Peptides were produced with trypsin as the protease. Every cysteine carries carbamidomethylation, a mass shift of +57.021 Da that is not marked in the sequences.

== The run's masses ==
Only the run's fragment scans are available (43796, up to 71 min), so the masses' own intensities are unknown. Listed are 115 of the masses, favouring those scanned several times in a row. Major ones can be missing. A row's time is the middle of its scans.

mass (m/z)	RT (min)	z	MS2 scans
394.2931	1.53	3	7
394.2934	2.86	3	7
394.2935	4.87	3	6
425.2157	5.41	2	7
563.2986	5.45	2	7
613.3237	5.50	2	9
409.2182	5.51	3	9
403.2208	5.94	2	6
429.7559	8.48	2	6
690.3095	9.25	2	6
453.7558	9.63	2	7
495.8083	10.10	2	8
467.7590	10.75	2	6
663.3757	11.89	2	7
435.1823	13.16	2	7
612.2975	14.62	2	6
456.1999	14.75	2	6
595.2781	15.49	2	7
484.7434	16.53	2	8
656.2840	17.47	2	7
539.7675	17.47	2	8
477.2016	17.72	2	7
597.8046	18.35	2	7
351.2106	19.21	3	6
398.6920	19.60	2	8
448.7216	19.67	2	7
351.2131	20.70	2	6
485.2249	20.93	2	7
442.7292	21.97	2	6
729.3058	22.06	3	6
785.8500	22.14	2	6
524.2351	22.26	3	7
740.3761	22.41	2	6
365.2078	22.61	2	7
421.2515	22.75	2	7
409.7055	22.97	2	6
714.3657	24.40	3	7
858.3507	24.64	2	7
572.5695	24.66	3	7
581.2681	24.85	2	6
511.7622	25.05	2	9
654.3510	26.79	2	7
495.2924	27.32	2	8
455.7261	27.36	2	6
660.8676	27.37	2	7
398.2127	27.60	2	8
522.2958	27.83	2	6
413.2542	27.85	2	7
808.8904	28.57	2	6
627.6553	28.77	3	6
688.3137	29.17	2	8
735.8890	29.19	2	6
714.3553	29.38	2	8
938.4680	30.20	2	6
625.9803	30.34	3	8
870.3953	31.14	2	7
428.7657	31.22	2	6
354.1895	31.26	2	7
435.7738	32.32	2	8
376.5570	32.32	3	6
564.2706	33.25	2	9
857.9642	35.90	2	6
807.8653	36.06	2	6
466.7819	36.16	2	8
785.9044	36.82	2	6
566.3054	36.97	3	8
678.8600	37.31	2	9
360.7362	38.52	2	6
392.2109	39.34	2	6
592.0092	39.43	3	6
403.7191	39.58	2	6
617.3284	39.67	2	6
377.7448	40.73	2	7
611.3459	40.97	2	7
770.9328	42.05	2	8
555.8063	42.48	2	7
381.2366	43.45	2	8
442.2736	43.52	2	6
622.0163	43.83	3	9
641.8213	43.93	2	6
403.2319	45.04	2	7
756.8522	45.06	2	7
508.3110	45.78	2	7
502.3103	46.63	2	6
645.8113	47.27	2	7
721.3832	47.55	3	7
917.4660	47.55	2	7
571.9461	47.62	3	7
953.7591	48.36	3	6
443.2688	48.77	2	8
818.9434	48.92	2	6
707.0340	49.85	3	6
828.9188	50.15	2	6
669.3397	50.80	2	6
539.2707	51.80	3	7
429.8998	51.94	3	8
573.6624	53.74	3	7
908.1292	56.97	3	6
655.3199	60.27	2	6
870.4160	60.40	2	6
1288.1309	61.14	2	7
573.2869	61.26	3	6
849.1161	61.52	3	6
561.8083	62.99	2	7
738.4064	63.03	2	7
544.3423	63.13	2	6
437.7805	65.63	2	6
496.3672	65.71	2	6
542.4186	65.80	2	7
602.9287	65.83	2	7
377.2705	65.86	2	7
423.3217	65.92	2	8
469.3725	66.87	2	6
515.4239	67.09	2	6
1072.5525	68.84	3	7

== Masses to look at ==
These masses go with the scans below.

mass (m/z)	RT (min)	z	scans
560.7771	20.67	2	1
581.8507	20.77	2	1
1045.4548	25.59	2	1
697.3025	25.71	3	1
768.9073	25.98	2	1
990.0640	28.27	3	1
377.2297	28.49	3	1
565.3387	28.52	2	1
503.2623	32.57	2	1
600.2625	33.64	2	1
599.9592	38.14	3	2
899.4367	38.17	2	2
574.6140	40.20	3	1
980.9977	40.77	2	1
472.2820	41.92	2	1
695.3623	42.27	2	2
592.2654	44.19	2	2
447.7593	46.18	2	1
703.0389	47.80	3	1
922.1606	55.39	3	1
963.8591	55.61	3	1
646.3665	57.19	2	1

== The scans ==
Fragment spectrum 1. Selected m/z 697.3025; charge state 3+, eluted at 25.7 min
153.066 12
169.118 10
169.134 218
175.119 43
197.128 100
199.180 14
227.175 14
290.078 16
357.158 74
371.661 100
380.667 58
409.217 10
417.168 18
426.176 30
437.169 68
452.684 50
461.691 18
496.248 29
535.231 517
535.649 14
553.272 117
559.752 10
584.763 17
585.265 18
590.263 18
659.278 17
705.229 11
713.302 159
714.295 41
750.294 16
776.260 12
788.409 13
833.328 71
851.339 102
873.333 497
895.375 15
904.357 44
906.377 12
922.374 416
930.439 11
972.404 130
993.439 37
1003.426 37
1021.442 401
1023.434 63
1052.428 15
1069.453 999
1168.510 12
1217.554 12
Plausible peptides:
  KATCECTAVPVCCGSAYR | very strong
Ions assigned: y9 at 1069.453, y9++ at 535.231, y7 at 873.333, b8 at 922.374, b9 at 1021.442, int(VP-CO) at 169.134, y6 at 713.302, y8 at 972.404, y5 at 553.272, b7 at 851.339, int(VP) at 197.128, y6++ at 357.158, b7-H2O at 833.328, y7++ at 437.169, b8-H2O++ at 452.684, b8-H2O at 904.357, y1 at 175.119, b9-H2O at 1003.426, b7++ at 426.176, y4 at 496.248, b5 at 590.263, y10++ isotope at 585.265, b8++ at 461.691, b7-H2O++ at 417.168, y10++ at 584.763, b6 at 750.294, int(CE) at 290.078, y9-NH3 at 1052.428, b11 at 1217.554, y10 at 1168.510, y3 at 409.217, b10++ at 559.752

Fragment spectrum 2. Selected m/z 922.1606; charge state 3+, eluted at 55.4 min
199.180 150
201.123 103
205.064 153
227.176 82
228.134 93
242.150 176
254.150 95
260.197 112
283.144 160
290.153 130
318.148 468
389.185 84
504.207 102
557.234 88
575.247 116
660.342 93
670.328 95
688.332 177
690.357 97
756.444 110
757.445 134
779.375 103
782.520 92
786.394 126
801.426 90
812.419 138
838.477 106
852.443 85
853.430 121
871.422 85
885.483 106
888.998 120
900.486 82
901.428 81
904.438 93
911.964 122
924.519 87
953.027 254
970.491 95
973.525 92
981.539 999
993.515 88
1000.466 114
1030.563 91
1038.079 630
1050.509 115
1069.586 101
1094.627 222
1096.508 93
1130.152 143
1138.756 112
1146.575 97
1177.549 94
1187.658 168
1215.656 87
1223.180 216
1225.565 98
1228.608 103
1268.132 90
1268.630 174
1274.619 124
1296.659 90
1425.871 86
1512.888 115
Plausible peptides:
  MGIADSLLGGATYSTADTVRPALQLIK via the M+2 peak | strong
Ions assigned: y19++ at 981.539, y20++ at 1038.079, y18++ at 953.027, y21++ at 1094.627, b7 at 688.332, int(GIA) at 242.150, y16++ at 888.998, b6 at 575.247, y14 at 1512.888, y2 at 260.197, y15++ at 838.477, b7-H2O at 670.328, a7 at 660.342, int(LGG) at 228.134, y7 at 782.520, b8 at 801.426, b6-H2O at 557.234, y17++ at 924.519, y13 at 1425.871

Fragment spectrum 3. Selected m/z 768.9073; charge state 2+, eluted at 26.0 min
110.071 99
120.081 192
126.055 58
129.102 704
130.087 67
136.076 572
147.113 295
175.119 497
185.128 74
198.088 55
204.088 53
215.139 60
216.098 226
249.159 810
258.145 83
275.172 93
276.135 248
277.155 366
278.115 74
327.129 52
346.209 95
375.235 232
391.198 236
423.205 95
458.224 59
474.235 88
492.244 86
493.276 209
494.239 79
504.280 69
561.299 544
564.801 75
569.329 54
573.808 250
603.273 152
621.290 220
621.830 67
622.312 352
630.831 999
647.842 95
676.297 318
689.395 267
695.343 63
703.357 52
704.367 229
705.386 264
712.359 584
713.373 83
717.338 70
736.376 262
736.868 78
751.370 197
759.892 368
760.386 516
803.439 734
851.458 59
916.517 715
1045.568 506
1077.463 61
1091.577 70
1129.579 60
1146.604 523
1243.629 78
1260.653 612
Plausible peptides:
  LYNTEINKGESIR | very strong
Ions assigned: y11++ at 630.831, a2 at 249.159, y7 at 803.439, y8 at 916.517, y11 at 1260.653, y12++ at 712.359, Imm-Y at 136.076, y5 at 561.299, y10 at 1146.604, parent-NH3++ at 760.386, y9 at 1045.568, y1 at 175.119, parent-H2O++ at 759.892, b2 at 277.155, y11-NH3++ at 622.312, y6 at 689.395, y10++ at 573.808, b3 at 391.198, y3 at 375.235, int(NT) at 216.098, b5 at 621.290, b5-H2O at 603.273, b4-H2O at 474.235, b4 at 492.244, y11-NH3 at 1243.629, y10-H2O++ at 564.801, int(YN) at 278.115, b6-NH3 at 717.338, y4 at 504.280, y11-H2O++ at 621.830, y10-NH3 at 1129.579, int(NTEI) at 458.224, int(NT-H2O) at 198.088, y12-H2O++ at 703.357

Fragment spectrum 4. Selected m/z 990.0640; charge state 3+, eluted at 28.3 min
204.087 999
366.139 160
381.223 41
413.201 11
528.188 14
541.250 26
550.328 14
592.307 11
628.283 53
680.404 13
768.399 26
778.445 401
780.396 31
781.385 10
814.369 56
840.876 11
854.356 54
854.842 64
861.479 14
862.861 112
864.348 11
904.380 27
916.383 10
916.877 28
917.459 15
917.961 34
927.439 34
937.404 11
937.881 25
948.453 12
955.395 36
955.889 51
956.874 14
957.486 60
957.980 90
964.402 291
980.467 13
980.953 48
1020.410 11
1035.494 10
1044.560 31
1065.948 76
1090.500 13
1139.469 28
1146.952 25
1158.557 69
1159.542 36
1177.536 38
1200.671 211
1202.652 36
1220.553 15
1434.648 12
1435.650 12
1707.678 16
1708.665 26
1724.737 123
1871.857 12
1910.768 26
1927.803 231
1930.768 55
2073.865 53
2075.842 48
Plausible peptides:
  CSGN[Glycan:HexNAc3Hex3Fuc1]ESYLWSCPHK via the M+2 peak | strong
Ions assigned: HexNAc oxonium at 204.087, Y1++ at 964.402, Y1 at 1927.803, HexHexNAc oxonium at 366.139, Y0 at 1724.737, Y0++ at 862.861, Y2++ at 1065.948, y6 at 814.369, Y1+Fuc at 2073.865, y5 at 628.283, y3 at 381.223, y9 at 1177.536, y9-H2O at 1159.542, y7 at 927.439, y4 at 541.250, Y3++ at 1146.952, Hex2HexNAc oxonium at 528.188, y8 at 1090.500

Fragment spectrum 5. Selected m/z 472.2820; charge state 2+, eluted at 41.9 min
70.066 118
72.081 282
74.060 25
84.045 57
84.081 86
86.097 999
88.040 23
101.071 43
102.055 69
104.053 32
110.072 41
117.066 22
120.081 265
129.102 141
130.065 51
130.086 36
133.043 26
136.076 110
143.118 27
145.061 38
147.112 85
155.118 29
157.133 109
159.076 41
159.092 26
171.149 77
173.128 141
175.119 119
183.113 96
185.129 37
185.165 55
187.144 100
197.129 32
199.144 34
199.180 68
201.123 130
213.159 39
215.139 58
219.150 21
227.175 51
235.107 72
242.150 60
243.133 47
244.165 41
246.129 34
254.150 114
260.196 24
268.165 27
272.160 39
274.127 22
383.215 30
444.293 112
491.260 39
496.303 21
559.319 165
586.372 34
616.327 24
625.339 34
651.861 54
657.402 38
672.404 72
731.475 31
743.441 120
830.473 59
Plausible peptides:
  LSAIDGVLR | very strong
Ions assigned: Imm-L/I at 86.097, Imm-V at 72.081, y5 at 559.319, a2 at 173.128, b2 at 201.123, y7 at 743.441, y1 at 175.119, b3-H2O at 254.150, y4 at 444.293, int(AI-CO) at 157.133, b2-H2O at 183.113, y6 at 672.404, y8 at 830.473, int(VL-CO) at 185.165, a3 at 244.165, int(SA) at 159.076, int(VL) at 213.159, b3 at 272.160, int(AI) at 185.129, Imm-D at 88.040

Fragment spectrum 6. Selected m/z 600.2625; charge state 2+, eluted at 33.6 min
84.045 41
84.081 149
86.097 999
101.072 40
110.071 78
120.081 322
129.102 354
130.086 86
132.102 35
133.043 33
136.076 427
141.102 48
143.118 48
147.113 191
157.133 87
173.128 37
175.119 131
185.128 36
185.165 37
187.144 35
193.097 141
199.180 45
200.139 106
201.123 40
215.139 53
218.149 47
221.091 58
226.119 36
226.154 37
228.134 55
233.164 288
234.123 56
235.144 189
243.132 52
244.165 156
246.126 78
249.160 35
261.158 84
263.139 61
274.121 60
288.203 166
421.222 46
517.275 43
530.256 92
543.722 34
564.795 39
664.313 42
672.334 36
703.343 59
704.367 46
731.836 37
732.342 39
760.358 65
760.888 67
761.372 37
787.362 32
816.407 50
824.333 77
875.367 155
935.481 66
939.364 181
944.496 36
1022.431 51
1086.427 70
Plausible peptides:
  IFDCM[Oxidation]NDLR | very strong
Ions assigned: Imm-L/I at 86.097, Imm-F at 120.081, a2 at 233.164, y7 at 939.364, y2 at 288.203, y7-CH4SO at 875.367, y1 at 175.119, b2 at 261.158, y6 at 824.333, y8 at 1086.427, y8-CH4SO at 1022.431, y4 at 517.275, y5 at 664.313, y8++ at 543.722, Imm-C(cam) at 133.043

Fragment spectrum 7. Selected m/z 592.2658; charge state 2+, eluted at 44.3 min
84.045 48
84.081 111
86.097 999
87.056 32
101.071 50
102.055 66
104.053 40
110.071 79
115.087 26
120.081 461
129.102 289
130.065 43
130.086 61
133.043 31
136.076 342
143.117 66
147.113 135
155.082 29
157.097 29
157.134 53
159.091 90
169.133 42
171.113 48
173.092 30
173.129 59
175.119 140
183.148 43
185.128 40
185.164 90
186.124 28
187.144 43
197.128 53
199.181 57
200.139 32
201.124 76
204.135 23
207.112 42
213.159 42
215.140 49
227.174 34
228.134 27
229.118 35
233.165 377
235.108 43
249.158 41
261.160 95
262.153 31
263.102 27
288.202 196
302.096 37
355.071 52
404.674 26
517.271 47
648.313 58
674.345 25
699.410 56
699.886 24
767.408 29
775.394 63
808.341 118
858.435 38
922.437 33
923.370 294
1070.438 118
Compared with scan 6, this peptide measures about 15.99 Da lighter. Recurring here: that scan's b2, y1, y2 and y4. Shifted by that mass: scan 6's y5 to 648.313, y6 to 808.341, y7 to 923.370, y8 to 1070.438.
Plausible peptides:
  IFDCMNDLR | very strong
Ions assigned: Imm-L/I at 86.097, Imm-F at 120.081, a2 at 233.165, y7 at 923.370, y2 at 288.202, y1 at 175.119, y8 at 1070.438, y6 at 808.341, b2 at 261.160, int(DL-CO) at 201.124, y5 at 648.313, y4 at 517.271, int(FD-CO) at 235.108, Imm-M at 104.053, int(DL) at 229.118, Imm-N at 87.056, Imm-C(cam) at 133.043, int(FD) at 263.102, y6++ at 404.674

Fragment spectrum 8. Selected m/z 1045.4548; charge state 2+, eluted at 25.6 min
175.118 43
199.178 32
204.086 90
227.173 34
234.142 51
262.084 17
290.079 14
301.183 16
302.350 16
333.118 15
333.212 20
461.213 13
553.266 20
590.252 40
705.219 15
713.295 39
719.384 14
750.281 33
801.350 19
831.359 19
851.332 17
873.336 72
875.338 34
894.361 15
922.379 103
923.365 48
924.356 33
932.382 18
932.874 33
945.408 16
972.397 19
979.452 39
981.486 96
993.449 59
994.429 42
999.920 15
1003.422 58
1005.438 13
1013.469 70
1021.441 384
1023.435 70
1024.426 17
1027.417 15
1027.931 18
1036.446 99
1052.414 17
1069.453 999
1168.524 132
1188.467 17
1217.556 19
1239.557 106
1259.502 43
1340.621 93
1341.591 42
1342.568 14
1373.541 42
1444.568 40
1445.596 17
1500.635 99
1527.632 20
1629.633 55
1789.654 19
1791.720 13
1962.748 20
Same neutral mass as scan 1, at another charge and at about the same time. The peaks in common include that scan's b11, y1, y5, y6, y7, y8, y9 and y10.
Plausible peptides:
  KATCECTAVPVCCGSAYR | very strong
Ions assigned: y9 at 1069.453, b9 at 1021.441, y10 at 1168.524, y11 at 1239.557, b8 at 922.379, y13 at 1500.635, parent-H2O++ at 1036.446, y12 at 1340.621, y7 at 873.336, a9 at 993.449, b9-H2O at 1003.422, y1 at 175.118, b5 at 590.252, y6 at 713.295, b6 at 750.281, y5 at 553.266, b11 at 1217.556, y8 at 972.397, b7 at 851.332, y9-NH3 at 1052.414, int(TC) at 262.084, b3 at 301.183, int(ATC) at 333.118, int(CE) at 290.079, b4 at 461.213

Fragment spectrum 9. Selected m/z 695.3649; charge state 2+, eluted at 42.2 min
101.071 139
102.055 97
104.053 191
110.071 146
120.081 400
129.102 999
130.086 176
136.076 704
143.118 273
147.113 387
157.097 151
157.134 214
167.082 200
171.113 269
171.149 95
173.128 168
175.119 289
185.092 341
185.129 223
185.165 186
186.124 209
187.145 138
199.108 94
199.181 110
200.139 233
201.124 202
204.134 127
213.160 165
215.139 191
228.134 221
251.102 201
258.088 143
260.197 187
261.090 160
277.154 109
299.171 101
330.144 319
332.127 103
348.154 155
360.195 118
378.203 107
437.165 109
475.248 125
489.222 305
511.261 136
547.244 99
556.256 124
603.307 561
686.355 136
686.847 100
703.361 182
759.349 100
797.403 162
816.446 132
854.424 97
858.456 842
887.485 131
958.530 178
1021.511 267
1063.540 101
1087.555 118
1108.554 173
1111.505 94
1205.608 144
Plausible peptides:
  IAPSYPSVEELGK | very strong
Ions assigned: y1-H2O at 129.102, y8 at 858.456, Imm-Y at 136.076, y11++ at 603.307, y1 at 147.113, int(PSY-H2O) at 330.144, y9 at 1021.511, b2 at 185.129, a2 at 157.134, y2-H2O at 186.124, y1-NH3 at 130.086, y10 at 1108.554, int(PSY) at 348.154, y11 at 1205.608, parent-H2O++ at 686.355, y9++ at 511.261, y2 at 204.134, parent-NH3++ at 686.847, Imm-E at 102.055

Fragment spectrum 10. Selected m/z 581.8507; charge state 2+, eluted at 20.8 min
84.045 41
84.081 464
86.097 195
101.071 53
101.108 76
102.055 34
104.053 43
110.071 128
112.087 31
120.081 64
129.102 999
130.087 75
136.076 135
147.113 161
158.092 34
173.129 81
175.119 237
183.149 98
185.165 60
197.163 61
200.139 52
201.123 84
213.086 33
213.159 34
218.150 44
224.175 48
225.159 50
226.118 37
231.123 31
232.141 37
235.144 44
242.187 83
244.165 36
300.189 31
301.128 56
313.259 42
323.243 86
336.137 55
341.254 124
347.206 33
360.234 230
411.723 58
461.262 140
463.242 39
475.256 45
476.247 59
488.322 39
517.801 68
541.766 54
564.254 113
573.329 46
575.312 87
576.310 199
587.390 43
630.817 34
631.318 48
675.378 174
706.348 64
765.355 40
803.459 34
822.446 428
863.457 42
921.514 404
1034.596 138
Plausible peptides:
  KLVFVTDKGR | very strong
Ions assigned: Imm-K-NH3 at 84.081, y7 at 822.446, y8 at 921.514, y1 at 175.119, y3 at 360.234, y5 at 576.310, Imm-L/I at 86.097, y6 at 675.378, y8++ at 461.262, y9 at 1034.596, b3 at 341.254, b3-H2O at 323.243, int(VT) at 201.123, b2 at 242.187, int(VT-CO) at 173.129, a1 at 101.108, y9++ at 517.801, Imm-F at 120.081, int(LV-CO) at 185.165, y7++ at 411.723, b2-NH3 at 225.159, b2-H2O at 224.175, parent-NH3++ at 573.329, y4 at 475.256, b5 at 587.390, a3 at 313.259, b4 at 488.322, y2 at 232.141, y1-NH3 at 158.092, b7 at 803.459, int(LV) at 213.159, Imm-R-NH3 at 112.087

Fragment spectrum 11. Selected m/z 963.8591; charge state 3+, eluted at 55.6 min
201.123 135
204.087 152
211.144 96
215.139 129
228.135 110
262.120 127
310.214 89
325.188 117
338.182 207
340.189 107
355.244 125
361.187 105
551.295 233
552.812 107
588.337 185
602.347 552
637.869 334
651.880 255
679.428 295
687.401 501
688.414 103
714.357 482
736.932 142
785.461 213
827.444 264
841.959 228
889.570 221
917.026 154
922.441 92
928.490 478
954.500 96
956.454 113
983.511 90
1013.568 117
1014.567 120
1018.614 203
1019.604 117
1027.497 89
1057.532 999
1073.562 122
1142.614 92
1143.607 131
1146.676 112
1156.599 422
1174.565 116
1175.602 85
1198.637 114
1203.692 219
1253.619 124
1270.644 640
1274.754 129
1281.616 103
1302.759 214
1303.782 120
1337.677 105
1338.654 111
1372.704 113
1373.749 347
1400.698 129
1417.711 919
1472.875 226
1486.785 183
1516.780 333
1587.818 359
Plausible peptides:
  VVRPGGLPIEQGVAVFNVETLYNVYR | very strong
Ions assigned: y8 at 1057.532, y11 at 1417.711, y10 at 1270.644, b12++ at 602.347, b14++ at 687.401, y5 at 714.357, y7 at 928.490, y9 at 1156.599, y13 at 1587.818, y12 at 1516.780, b7 at 679.428, y6 at 827.444, b13++ at 651.880, y4 at 551.295, b15 at 1472.875, b9 at 889.570, b12 at 1203.692, b13 at 1302.759, y2 at 338.182, b10 at 1018.614, b18++ at 917.026, b15++ at 736.932, int(TL) at 215.139, a13 at 1274.754, y11-NH3 at 1400.698, int(FN) at 262.120, b3 at 355.244, y10-NH3 at 1253.619, int(PGGL) at 325.188, b11 at 1146.676, int(GGL) at 228.135, int(PIE) at 340.189, int(VFN) at 361.187, int(LP) at 211.144

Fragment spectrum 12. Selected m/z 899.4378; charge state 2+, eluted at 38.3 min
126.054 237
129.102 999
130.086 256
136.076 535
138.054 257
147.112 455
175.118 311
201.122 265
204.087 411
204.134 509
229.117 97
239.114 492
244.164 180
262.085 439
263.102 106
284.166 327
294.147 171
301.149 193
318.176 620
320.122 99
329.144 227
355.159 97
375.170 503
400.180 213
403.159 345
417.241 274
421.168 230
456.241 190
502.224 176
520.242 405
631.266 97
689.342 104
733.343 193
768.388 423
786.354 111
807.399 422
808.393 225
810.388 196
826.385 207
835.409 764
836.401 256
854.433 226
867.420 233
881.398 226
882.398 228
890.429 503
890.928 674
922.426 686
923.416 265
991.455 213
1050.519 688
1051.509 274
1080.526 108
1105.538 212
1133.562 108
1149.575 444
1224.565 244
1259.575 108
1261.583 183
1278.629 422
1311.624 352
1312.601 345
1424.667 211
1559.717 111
Plausible peptides:
  FDGTVEVKDGGFEVNGK | very strong
Ions assigned: y1-H2O at 129.102, y10 at 1050.519, y9 at 922.426, parent-NH3++ at 890.928, y3 at 318.176, y2 at 204.134, parent-H2O++ at 890.429, y1 at 147.112, y11 at 1149.575, y15++ at 768.388, y8 at 807.399, y12 at 1278.629, b5 at 520.242, b4-H2O at 403.159, y4 at 417.241, int(TV) at 201.122, y1-NH3 at 130.086, b4 at 421.168, b9 at 991.455, int(EVNG) at 400.180, b16++ at 826.385, y3-NH3 at 301.149, y7-NH3 at 733.343, y12-NH3 at 1261.583, b5-H2O at 502.224, b2 at 263.102, y13++ at 689.342, b3 at 320.122, int(VE) at 229.117, b6-H2O at 631.266

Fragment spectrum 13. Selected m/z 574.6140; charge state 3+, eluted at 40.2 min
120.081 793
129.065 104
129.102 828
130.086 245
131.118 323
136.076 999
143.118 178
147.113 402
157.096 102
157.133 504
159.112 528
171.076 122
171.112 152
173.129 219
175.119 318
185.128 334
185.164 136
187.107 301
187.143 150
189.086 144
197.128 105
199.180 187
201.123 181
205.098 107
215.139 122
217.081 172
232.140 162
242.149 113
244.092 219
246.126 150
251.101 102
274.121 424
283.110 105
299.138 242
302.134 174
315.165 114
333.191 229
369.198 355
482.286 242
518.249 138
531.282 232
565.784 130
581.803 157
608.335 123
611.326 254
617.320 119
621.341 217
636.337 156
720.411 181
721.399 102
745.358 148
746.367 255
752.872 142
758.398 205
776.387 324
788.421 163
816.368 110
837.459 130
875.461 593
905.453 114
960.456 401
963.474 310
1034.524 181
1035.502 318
Plausible peptides:
  TDDQVKEFFEIHGR via the M+1 peak | very strong
Ions assigned: Imm-F at 120.081, y3 at 369.198, y1 at 175.119, y5 at 611.326, y4 at 482.286, y6 at 758.398, y8 at 1034.524, b2 at 217.081, y2 at 232.140, y9++ at 581.803, b12++ at 745.358, a2 at 189.086, y12++ at 752.872, y7 at 905.453, b7 at 816.368

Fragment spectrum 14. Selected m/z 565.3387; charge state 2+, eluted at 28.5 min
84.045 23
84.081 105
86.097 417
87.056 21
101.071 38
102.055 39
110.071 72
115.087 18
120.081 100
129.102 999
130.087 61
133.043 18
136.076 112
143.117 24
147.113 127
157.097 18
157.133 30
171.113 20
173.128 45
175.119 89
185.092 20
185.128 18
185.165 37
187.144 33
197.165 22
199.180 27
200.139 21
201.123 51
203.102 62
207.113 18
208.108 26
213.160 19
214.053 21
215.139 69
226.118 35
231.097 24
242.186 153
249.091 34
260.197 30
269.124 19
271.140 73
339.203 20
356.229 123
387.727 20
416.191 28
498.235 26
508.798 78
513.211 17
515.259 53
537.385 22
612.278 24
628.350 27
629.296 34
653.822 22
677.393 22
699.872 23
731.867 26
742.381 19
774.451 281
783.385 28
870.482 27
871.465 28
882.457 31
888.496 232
Plausible peptides:
  IKNPGNFVIK | very strong
Ions assigned: y1-H2O at 129.102, Imm-L/I at 86.097, y7 at 774.451, y8 at 888.496, b2 at 242.186, y1 at 147.113, b3 at 356.229, Imm-K-NH3 at 84.081, Imm-F at 120.081, y9++ at 508.798, y1-NH3 at 130.087, int(PGNFV) at 515.259, y2 at 260.197, y8-NH3 at 871.465, int(PGNF) at 416.191, b8 at 870.482, y6 at 677.393, Imm-N at 87.056, y7++ at 387.727, y6++ at 339.203, int(NPG) at 269.124

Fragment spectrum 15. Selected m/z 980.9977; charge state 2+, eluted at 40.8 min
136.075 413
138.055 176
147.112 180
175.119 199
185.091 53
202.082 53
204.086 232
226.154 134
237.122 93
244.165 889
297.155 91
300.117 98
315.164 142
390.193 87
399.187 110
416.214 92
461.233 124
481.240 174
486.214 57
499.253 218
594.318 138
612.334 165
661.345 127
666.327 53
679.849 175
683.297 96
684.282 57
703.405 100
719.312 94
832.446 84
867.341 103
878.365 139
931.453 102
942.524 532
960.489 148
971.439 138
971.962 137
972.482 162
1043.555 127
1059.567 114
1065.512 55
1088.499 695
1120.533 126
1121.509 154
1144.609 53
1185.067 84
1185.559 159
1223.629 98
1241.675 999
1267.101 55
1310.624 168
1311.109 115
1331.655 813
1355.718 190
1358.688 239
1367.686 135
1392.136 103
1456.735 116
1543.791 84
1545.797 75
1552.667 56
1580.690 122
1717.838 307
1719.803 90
Plausible peptides:
  NSLTTLPIGGGKGGSDFDPK | strong
Ions assigned: y2 at 244.165, y14 at 1331.655, b18 at 1717.838, b5-H2O at 499.253, y1 at 147.112, b6-H2O at 612.334, parent-NH3++ at 972.482, y12 at 1121.509, b3 at 315.164, y2-H2O at 226.154, b4-NH3 at 399.187, b4 at 416.214, b3-H2O at 297.155, y16 at 1545.797, y14++ at 666.327, b2 at 202.082

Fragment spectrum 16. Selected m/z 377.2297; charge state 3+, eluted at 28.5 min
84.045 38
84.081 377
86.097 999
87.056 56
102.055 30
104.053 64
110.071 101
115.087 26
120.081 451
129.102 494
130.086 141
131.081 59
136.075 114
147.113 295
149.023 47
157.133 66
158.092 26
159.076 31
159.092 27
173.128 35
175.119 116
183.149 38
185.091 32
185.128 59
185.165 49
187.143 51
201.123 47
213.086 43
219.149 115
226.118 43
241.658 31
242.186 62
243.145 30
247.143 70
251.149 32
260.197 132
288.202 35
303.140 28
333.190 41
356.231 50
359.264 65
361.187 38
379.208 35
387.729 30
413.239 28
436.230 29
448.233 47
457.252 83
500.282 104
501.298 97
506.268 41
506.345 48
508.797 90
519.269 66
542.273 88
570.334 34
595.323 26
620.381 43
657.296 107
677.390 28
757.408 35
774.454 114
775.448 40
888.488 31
Same neutral mass as scan 14, at another charge and at about the same time. Recurring here: scan 14's b2, b3, y1, y2, y7, y7++, y8 and y9++.
Plausible peptides:
  IKNPGNFVIK | very strong
Ions assigned: Imm-L/I at 86.097, y1-H2O at 129.102, Imm-F at 120.081, Imm-K-NH3 at 84.081, y1 at 147.113, y1-NH3 at 130.086, y2 at 260.197, y7 at 774.454, y9-NH3++ at 500.282, y9++ at 508.797, b5-NH3++ at 247.143, y3 at 359.264, b2 at 242.186, Imm-N at 87.056, b3 at 356.231, y5 at 620.381, int(NFV) at 361.187, y8 at 888.488, int(KN) at 243.145, y7++ at 387.729

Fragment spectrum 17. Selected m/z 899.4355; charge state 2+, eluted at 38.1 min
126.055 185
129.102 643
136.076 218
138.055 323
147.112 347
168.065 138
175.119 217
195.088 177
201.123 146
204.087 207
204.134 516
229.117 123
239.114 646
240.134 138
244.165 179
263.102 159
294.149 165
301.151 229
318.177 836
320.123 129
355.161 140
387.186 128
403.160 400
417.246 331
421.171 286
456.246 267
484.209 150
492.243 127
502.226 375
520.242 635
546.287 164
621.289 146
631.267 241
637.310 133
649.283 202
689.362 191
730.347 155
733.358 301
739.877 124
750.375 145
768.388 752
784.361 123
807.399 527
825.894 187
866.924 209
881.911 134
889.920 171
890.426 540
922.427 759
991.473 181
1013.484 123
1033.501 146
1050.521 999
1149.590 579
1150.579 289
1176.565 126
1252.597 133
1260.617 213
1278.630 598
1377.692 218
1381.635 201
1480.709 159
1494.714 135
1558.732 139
Same precursor as scan 12 and at about the same time. Recurring here: scan 12's y3, y4, y8, y9, y10, y11, y12 and y15++.
Plausible peptides:
  FDGTVEVKDGGFEVNGK | very strong
Ions assigned: y10 at 1050.521, y3 at 318.177, y9 at 922.427, y15++ at 768.388, y1-H2O at 129.102, b5 at 520.242, y12 at 1278.630, y11 at 1149.590, parent-H2O++ at 890.426, y8 at 807.399, y2 at 204.134, b4-H2O at 403.160, b5-H2O at 502.226, y1 at 147.112, y4 at 417.246, y7-NH3 at 733.358, b4 at 421.171, b6-H2O at 631.267, y3-NH3 at 301.151, y13 at 1377.692, y12-H2O at 1260.617, b6 at 649.283, b13 at 1381.635, y13++ at 689.362, y16++ at 825.894, b9 at 991.473, y5 at 546.287, b2 at 263.102, b14 at 1480.709, b7-H2O at 730.347, int(TV) at 201.123, y10-NH3 at 1033.501, a6 at 621.289, y7 at 750.375, b12 at 1252.597, b3 at 320.123, int(GTVE) at 387.186, a5 at 492.243, y14++ at 739.877, int(VE) at 229.117

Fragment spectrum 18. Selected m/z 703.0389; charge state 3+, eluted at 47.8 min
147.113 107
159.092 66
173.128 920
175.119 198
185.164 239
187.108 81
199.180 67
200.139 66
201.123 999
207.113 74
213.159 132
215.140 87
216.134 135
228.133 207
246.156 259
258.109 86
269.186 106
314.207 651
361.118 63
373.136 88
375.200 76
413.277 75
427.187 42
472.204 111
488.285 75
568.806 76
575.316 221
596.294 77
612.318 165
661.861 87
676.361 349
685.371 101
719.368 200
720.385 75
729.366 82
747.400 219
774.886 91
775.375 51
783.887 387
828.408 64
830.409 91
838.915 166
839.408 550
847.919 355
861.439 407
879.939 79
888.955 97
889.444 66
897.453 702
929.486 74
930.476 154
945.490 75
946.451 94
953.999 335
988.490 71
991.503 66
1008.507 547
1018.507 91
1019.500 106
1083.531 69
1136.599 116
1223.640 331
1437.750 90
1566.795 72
Plausible peptides:
  SLIVQEDVSKFNATSLEAR | very strong
Ions assigned: b2 at 201.123, a2 at 173.128, y16++ at 897.453, b3 at 314.207, y15-NH3++ at 839.408, y9 at 1008.507, y8 at 861.439, y14++ at 783.887, y15++ at 847.919, y6 at 676.361, y17++ at 953.999, y11 at 1223.640, y2 at 246.156, int(IV-CO) at 185.164, y5 at 575.316, y7 at 747.400, int(VQ) at 228.133, y13++ at 719.368, y1 at 175.119, y15-H2O++ at 838.915, y11++ at 612.318, int(SK) at 216.134, int(IV) at 213.159, y10 at 1136.599, int(VQED) at 472.204, y16-NH3++ at 888.955, y14-H2O++ at 774.886, y13 at 1437.750, int(QED) at 373.136, y12++ at 661.861, int(QE) at 258.109, int(VS) at 187.108, y10++ at 568.806, y3 at 375.200, b4 at 413.277, y4 at 488.285, y17-NH3++ at 945.490, y14 at 1566.795, int(VQ-CO) at 200.139, y14-NH3++ at 775.375

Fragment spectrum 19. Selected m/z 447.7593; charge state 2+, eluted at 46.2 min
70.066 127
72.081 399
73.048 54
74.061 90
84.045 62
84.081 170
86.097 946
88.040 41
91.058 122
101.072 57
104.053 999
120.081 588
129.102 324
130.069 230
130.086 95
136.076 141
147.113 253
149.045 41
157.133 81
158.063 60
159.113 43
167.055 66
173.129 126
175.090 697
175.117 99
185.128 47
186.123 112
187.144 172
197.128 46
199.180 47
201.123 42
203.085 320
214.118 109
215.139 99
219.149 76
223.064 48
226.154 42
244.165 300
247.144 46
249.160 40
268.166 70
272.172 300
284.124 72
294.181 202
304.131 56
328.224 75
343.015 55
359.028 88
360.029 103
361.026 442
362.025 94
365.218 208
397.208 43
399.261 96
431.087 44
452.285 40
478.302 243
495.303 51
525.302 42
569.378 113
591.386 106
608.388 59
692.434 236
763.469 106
Plausible peptides:
  MATILAFK | very strong
Ions assigned: Imm-M at 104.053, Imm-L/I at 86.097, a2 at 175.090, Imm-F at 120.081, y1-H2O at 129.102, b2 at 203.085, y1 at 147.113, y4 at 478.302, y6 at 692.434, y3 at 365.218, y2 at 294.181, int(TI-CO) at 187.144, Imm-K-NH3 at 84.081, y7 at 763.469, y5 at 591.386, int(TI) at 215.139, int(ATIL) at 399.261, y1-NH3 at 130.086, Imm-T at 74.061, int(LA-CO) at 157.133, int(TIL) at 328.224, b3 at 304.131, int(LA) at 185.128, int(TI-H2O) at 197.128

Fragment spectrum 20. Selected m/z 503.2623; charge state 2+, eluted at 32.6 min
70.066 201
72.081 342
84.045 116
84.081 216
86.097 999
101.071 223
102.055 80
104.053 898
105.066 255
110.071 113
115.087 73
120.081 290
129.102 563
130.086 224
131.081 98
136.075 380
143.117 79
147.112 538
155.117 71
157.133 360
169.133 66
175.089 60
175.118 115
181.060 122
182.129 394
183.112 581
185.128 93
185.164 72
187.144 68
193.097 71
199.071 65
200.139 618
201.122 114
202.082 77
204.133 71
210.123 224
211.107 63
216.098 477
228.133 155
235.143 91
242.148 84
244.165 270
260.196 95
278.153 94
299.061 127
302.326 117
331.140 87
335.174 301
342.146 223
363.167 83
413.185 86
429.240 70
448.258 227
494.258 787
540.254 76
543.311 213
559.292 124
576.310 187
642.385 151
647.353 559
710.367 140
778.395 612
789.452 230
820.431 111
Plausible peptides:
  QVMAQLGMK | very strong
Ions assigned: Imm-L/I at 86.097, Imm-M at 104.053, parent-H2O++ at 494.258, a2 at 200.139, y7 at 778.395, y1-H2O at 129.102, y6 at 647.353, y1 at 147.112, Imm-V at 72.081, y3 at 335.174, y4 at 448.258, b2-H2O at 210.123, y1-NH3 at 130.086, b3-NH3 at 342.146, a1 at 101.071, Imm-K-NH3 at 84.081, y5 at 576.310, b2 at 228.133, b7-H2O at 710.367, y5-NH3 at 559.292, Imm-Q-NH3 at 84.045, y2 at 278.153, int(MAQ) at 331.140, b4-NH3 at 413.185, int(QL) at 242.148, b5-H2O at 540.254, b2-NH3 at 211.107

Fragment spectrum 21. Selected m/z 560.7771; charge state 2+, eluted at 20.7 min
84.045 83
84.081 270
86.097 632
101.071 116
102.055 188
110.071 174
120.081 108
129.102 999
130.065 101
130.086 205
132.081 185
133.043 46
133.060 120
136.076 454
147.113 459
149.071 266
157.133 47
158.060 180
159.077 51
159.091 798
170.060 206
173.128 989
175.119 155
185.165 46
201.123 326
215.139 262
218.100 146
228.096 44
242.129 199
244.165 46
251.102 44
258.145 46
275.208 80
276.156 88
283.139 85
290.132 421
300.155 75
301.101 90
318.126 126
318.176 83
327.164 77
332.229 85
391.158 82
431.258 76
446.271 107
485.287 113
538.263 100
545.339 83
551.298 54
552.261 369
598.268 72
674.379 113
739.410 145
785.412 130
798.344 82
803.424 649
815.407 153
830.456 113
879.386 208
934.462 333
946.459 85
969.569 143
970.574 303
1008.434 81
Plausible peptides:
  WMEEVNGKK | very strong
Ions assigned: y1-H2O at 129.102, Imm-W at 159.091, y7 at 803.424, y1 at 147.113, a2 at 290.132, parent-NH3++ at 552.261, y8 at 934.462, Imm-K-NH3 at 84.081, y1-NH3 at 130.086, Imm-E at 102.055, y7-H2O at 785.412, b2 at 318.126, y6 at 674.379, y4 at 446.271, y3 at 332.229, Imm-E-H2O at 84.045, y5 at 545.339, y2 at 275.208

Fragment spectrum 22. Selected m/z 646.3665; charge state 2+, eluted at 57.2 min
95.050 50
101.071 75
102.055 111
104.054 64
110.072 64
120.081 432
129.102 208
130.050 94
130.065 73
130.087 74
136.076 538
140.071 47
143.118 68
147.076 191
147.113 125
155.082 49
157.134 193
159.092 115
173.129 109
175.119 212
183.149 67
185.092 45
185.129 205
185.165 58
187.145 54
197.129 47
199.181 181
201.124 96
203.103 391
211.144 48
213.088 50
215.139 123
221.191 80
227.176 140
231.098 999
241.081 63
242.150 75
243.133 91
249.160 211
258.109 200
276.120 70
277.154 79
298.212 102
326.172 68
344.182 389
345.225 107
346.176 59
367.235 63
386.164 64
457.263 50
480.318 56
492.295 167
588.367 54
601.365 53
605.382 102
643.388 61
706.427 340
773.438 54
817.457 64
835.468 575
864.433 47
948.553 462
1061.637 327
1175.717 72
Plausible peptides:
  TELLETIFGIR | very strong
Ions assigned: b2 at 231.098, y7 at 835.468, y8 at 948.553, Imm-F at 120.081, a2 at 203.103, b3 at 344.182, y6 at 706.427, y9 at 1061.637, y1 at 175.119, int(LL-CO) at 199.181, y4 at 492.295, int(LL) at 227.176, int(TI) at 215.139, Imm-E at 102.055, y3 at 345.225, y5 at 605.382, int(EL) at 243.133, b3-H2O at 326.172, y7-H2O at 817.457, int(TI-CO) at 187.145, b2-H2O at 213.088, b4 at 457.263, int(TI-H2O) at 197.129

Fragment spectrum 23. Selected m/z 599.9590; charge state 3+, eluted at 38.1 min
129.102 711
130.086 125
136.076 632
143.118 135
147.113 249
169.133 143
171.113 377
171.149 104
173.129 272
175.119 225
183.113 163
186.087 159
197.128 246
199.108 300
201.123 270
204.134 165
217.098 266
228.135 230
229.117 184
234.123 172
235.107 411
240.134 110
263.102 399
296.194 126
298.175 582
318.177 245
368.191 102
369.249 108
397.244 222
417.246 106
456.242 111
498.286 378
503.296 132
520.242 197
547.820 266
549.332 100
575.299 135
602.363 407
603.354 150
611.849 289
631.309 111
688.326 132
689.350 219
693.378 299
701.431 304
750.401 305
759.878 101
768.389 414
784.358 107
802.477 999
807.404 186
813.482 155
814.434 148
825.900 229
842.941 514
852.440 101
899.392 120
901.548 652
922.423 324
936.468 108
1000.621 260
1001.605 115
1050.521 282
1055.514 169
The same neutral mass as scan 17, at another charge and at about the same time. The peaks in common include scan 17's y3, y4, y8, y9, y10, y13++, y15++ and y16++.
Plausible peptides:
  FDGTVEVKDGGFEVNGK | very strong
Ions assigned: y1-H2O at 129.102, y15++ at 768.389, a2 at 235.107, b2 at 263.102, y9 at 922.423, y10 at 1050.521, y1 at 147.113, y3 at 318.177, y16++ at 825.900, y13++ at 689.350, b5 at 520.242, y8 at 807.404, y2 at 204.134, y11++ at 575.299, y1-NH3 at 130.086, y12-NH3++ at 631.309, y4 at 417.246, y15-NH3++ at 759.878

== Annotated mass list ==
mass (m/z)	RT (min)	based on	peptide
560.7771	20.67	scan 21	WMEEVNGKK
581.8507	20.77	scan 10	KLVFVTDKGR
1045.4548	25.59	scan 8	KATCECTAVPVCCGSAYR
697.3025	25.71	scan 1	KATCECTAVPVCCGSAYR
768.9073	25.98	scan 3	LYNTEINKGESIR
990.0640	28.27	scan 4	CSGN[Glycan:HexNAc3Hex3Fuc1]ESYLWSCPHK via the M+2 peak
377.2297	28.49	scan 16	IKNPGNFVIK
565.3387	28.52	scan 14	IKNPGNFVIK
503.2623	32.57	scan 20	QVMAQLGMK
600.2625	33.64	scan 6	IFDCM[Oxidation]NDLR
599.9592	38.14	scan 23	FDGTVEVKDGGFEVNGK
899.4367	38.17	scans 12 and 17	FDGTVEVKDGGFEVNGK
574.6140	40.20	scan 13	TDDQVKEFFEIHGR via the M+1 peak
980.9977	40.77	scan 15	NSLTTLPIGGGKGGSDFDPK
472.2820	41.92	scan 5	LSAIDGVLR
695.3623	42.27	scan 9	IAPSYPSVEELGK
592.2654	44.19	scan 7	IFDCMNDLR
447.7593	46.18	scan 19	MATILAFK
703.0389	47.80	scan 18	SLIVQEDVSKFNATSLEAR
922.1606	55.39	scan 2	MGIADSLLGGATYSTADTVRPALQLIK via the M+2 peak
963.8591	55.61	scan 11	VVRPGGLPIEQGVAVFNVETLYNVYR
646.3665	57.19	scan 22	TELLETIFGIR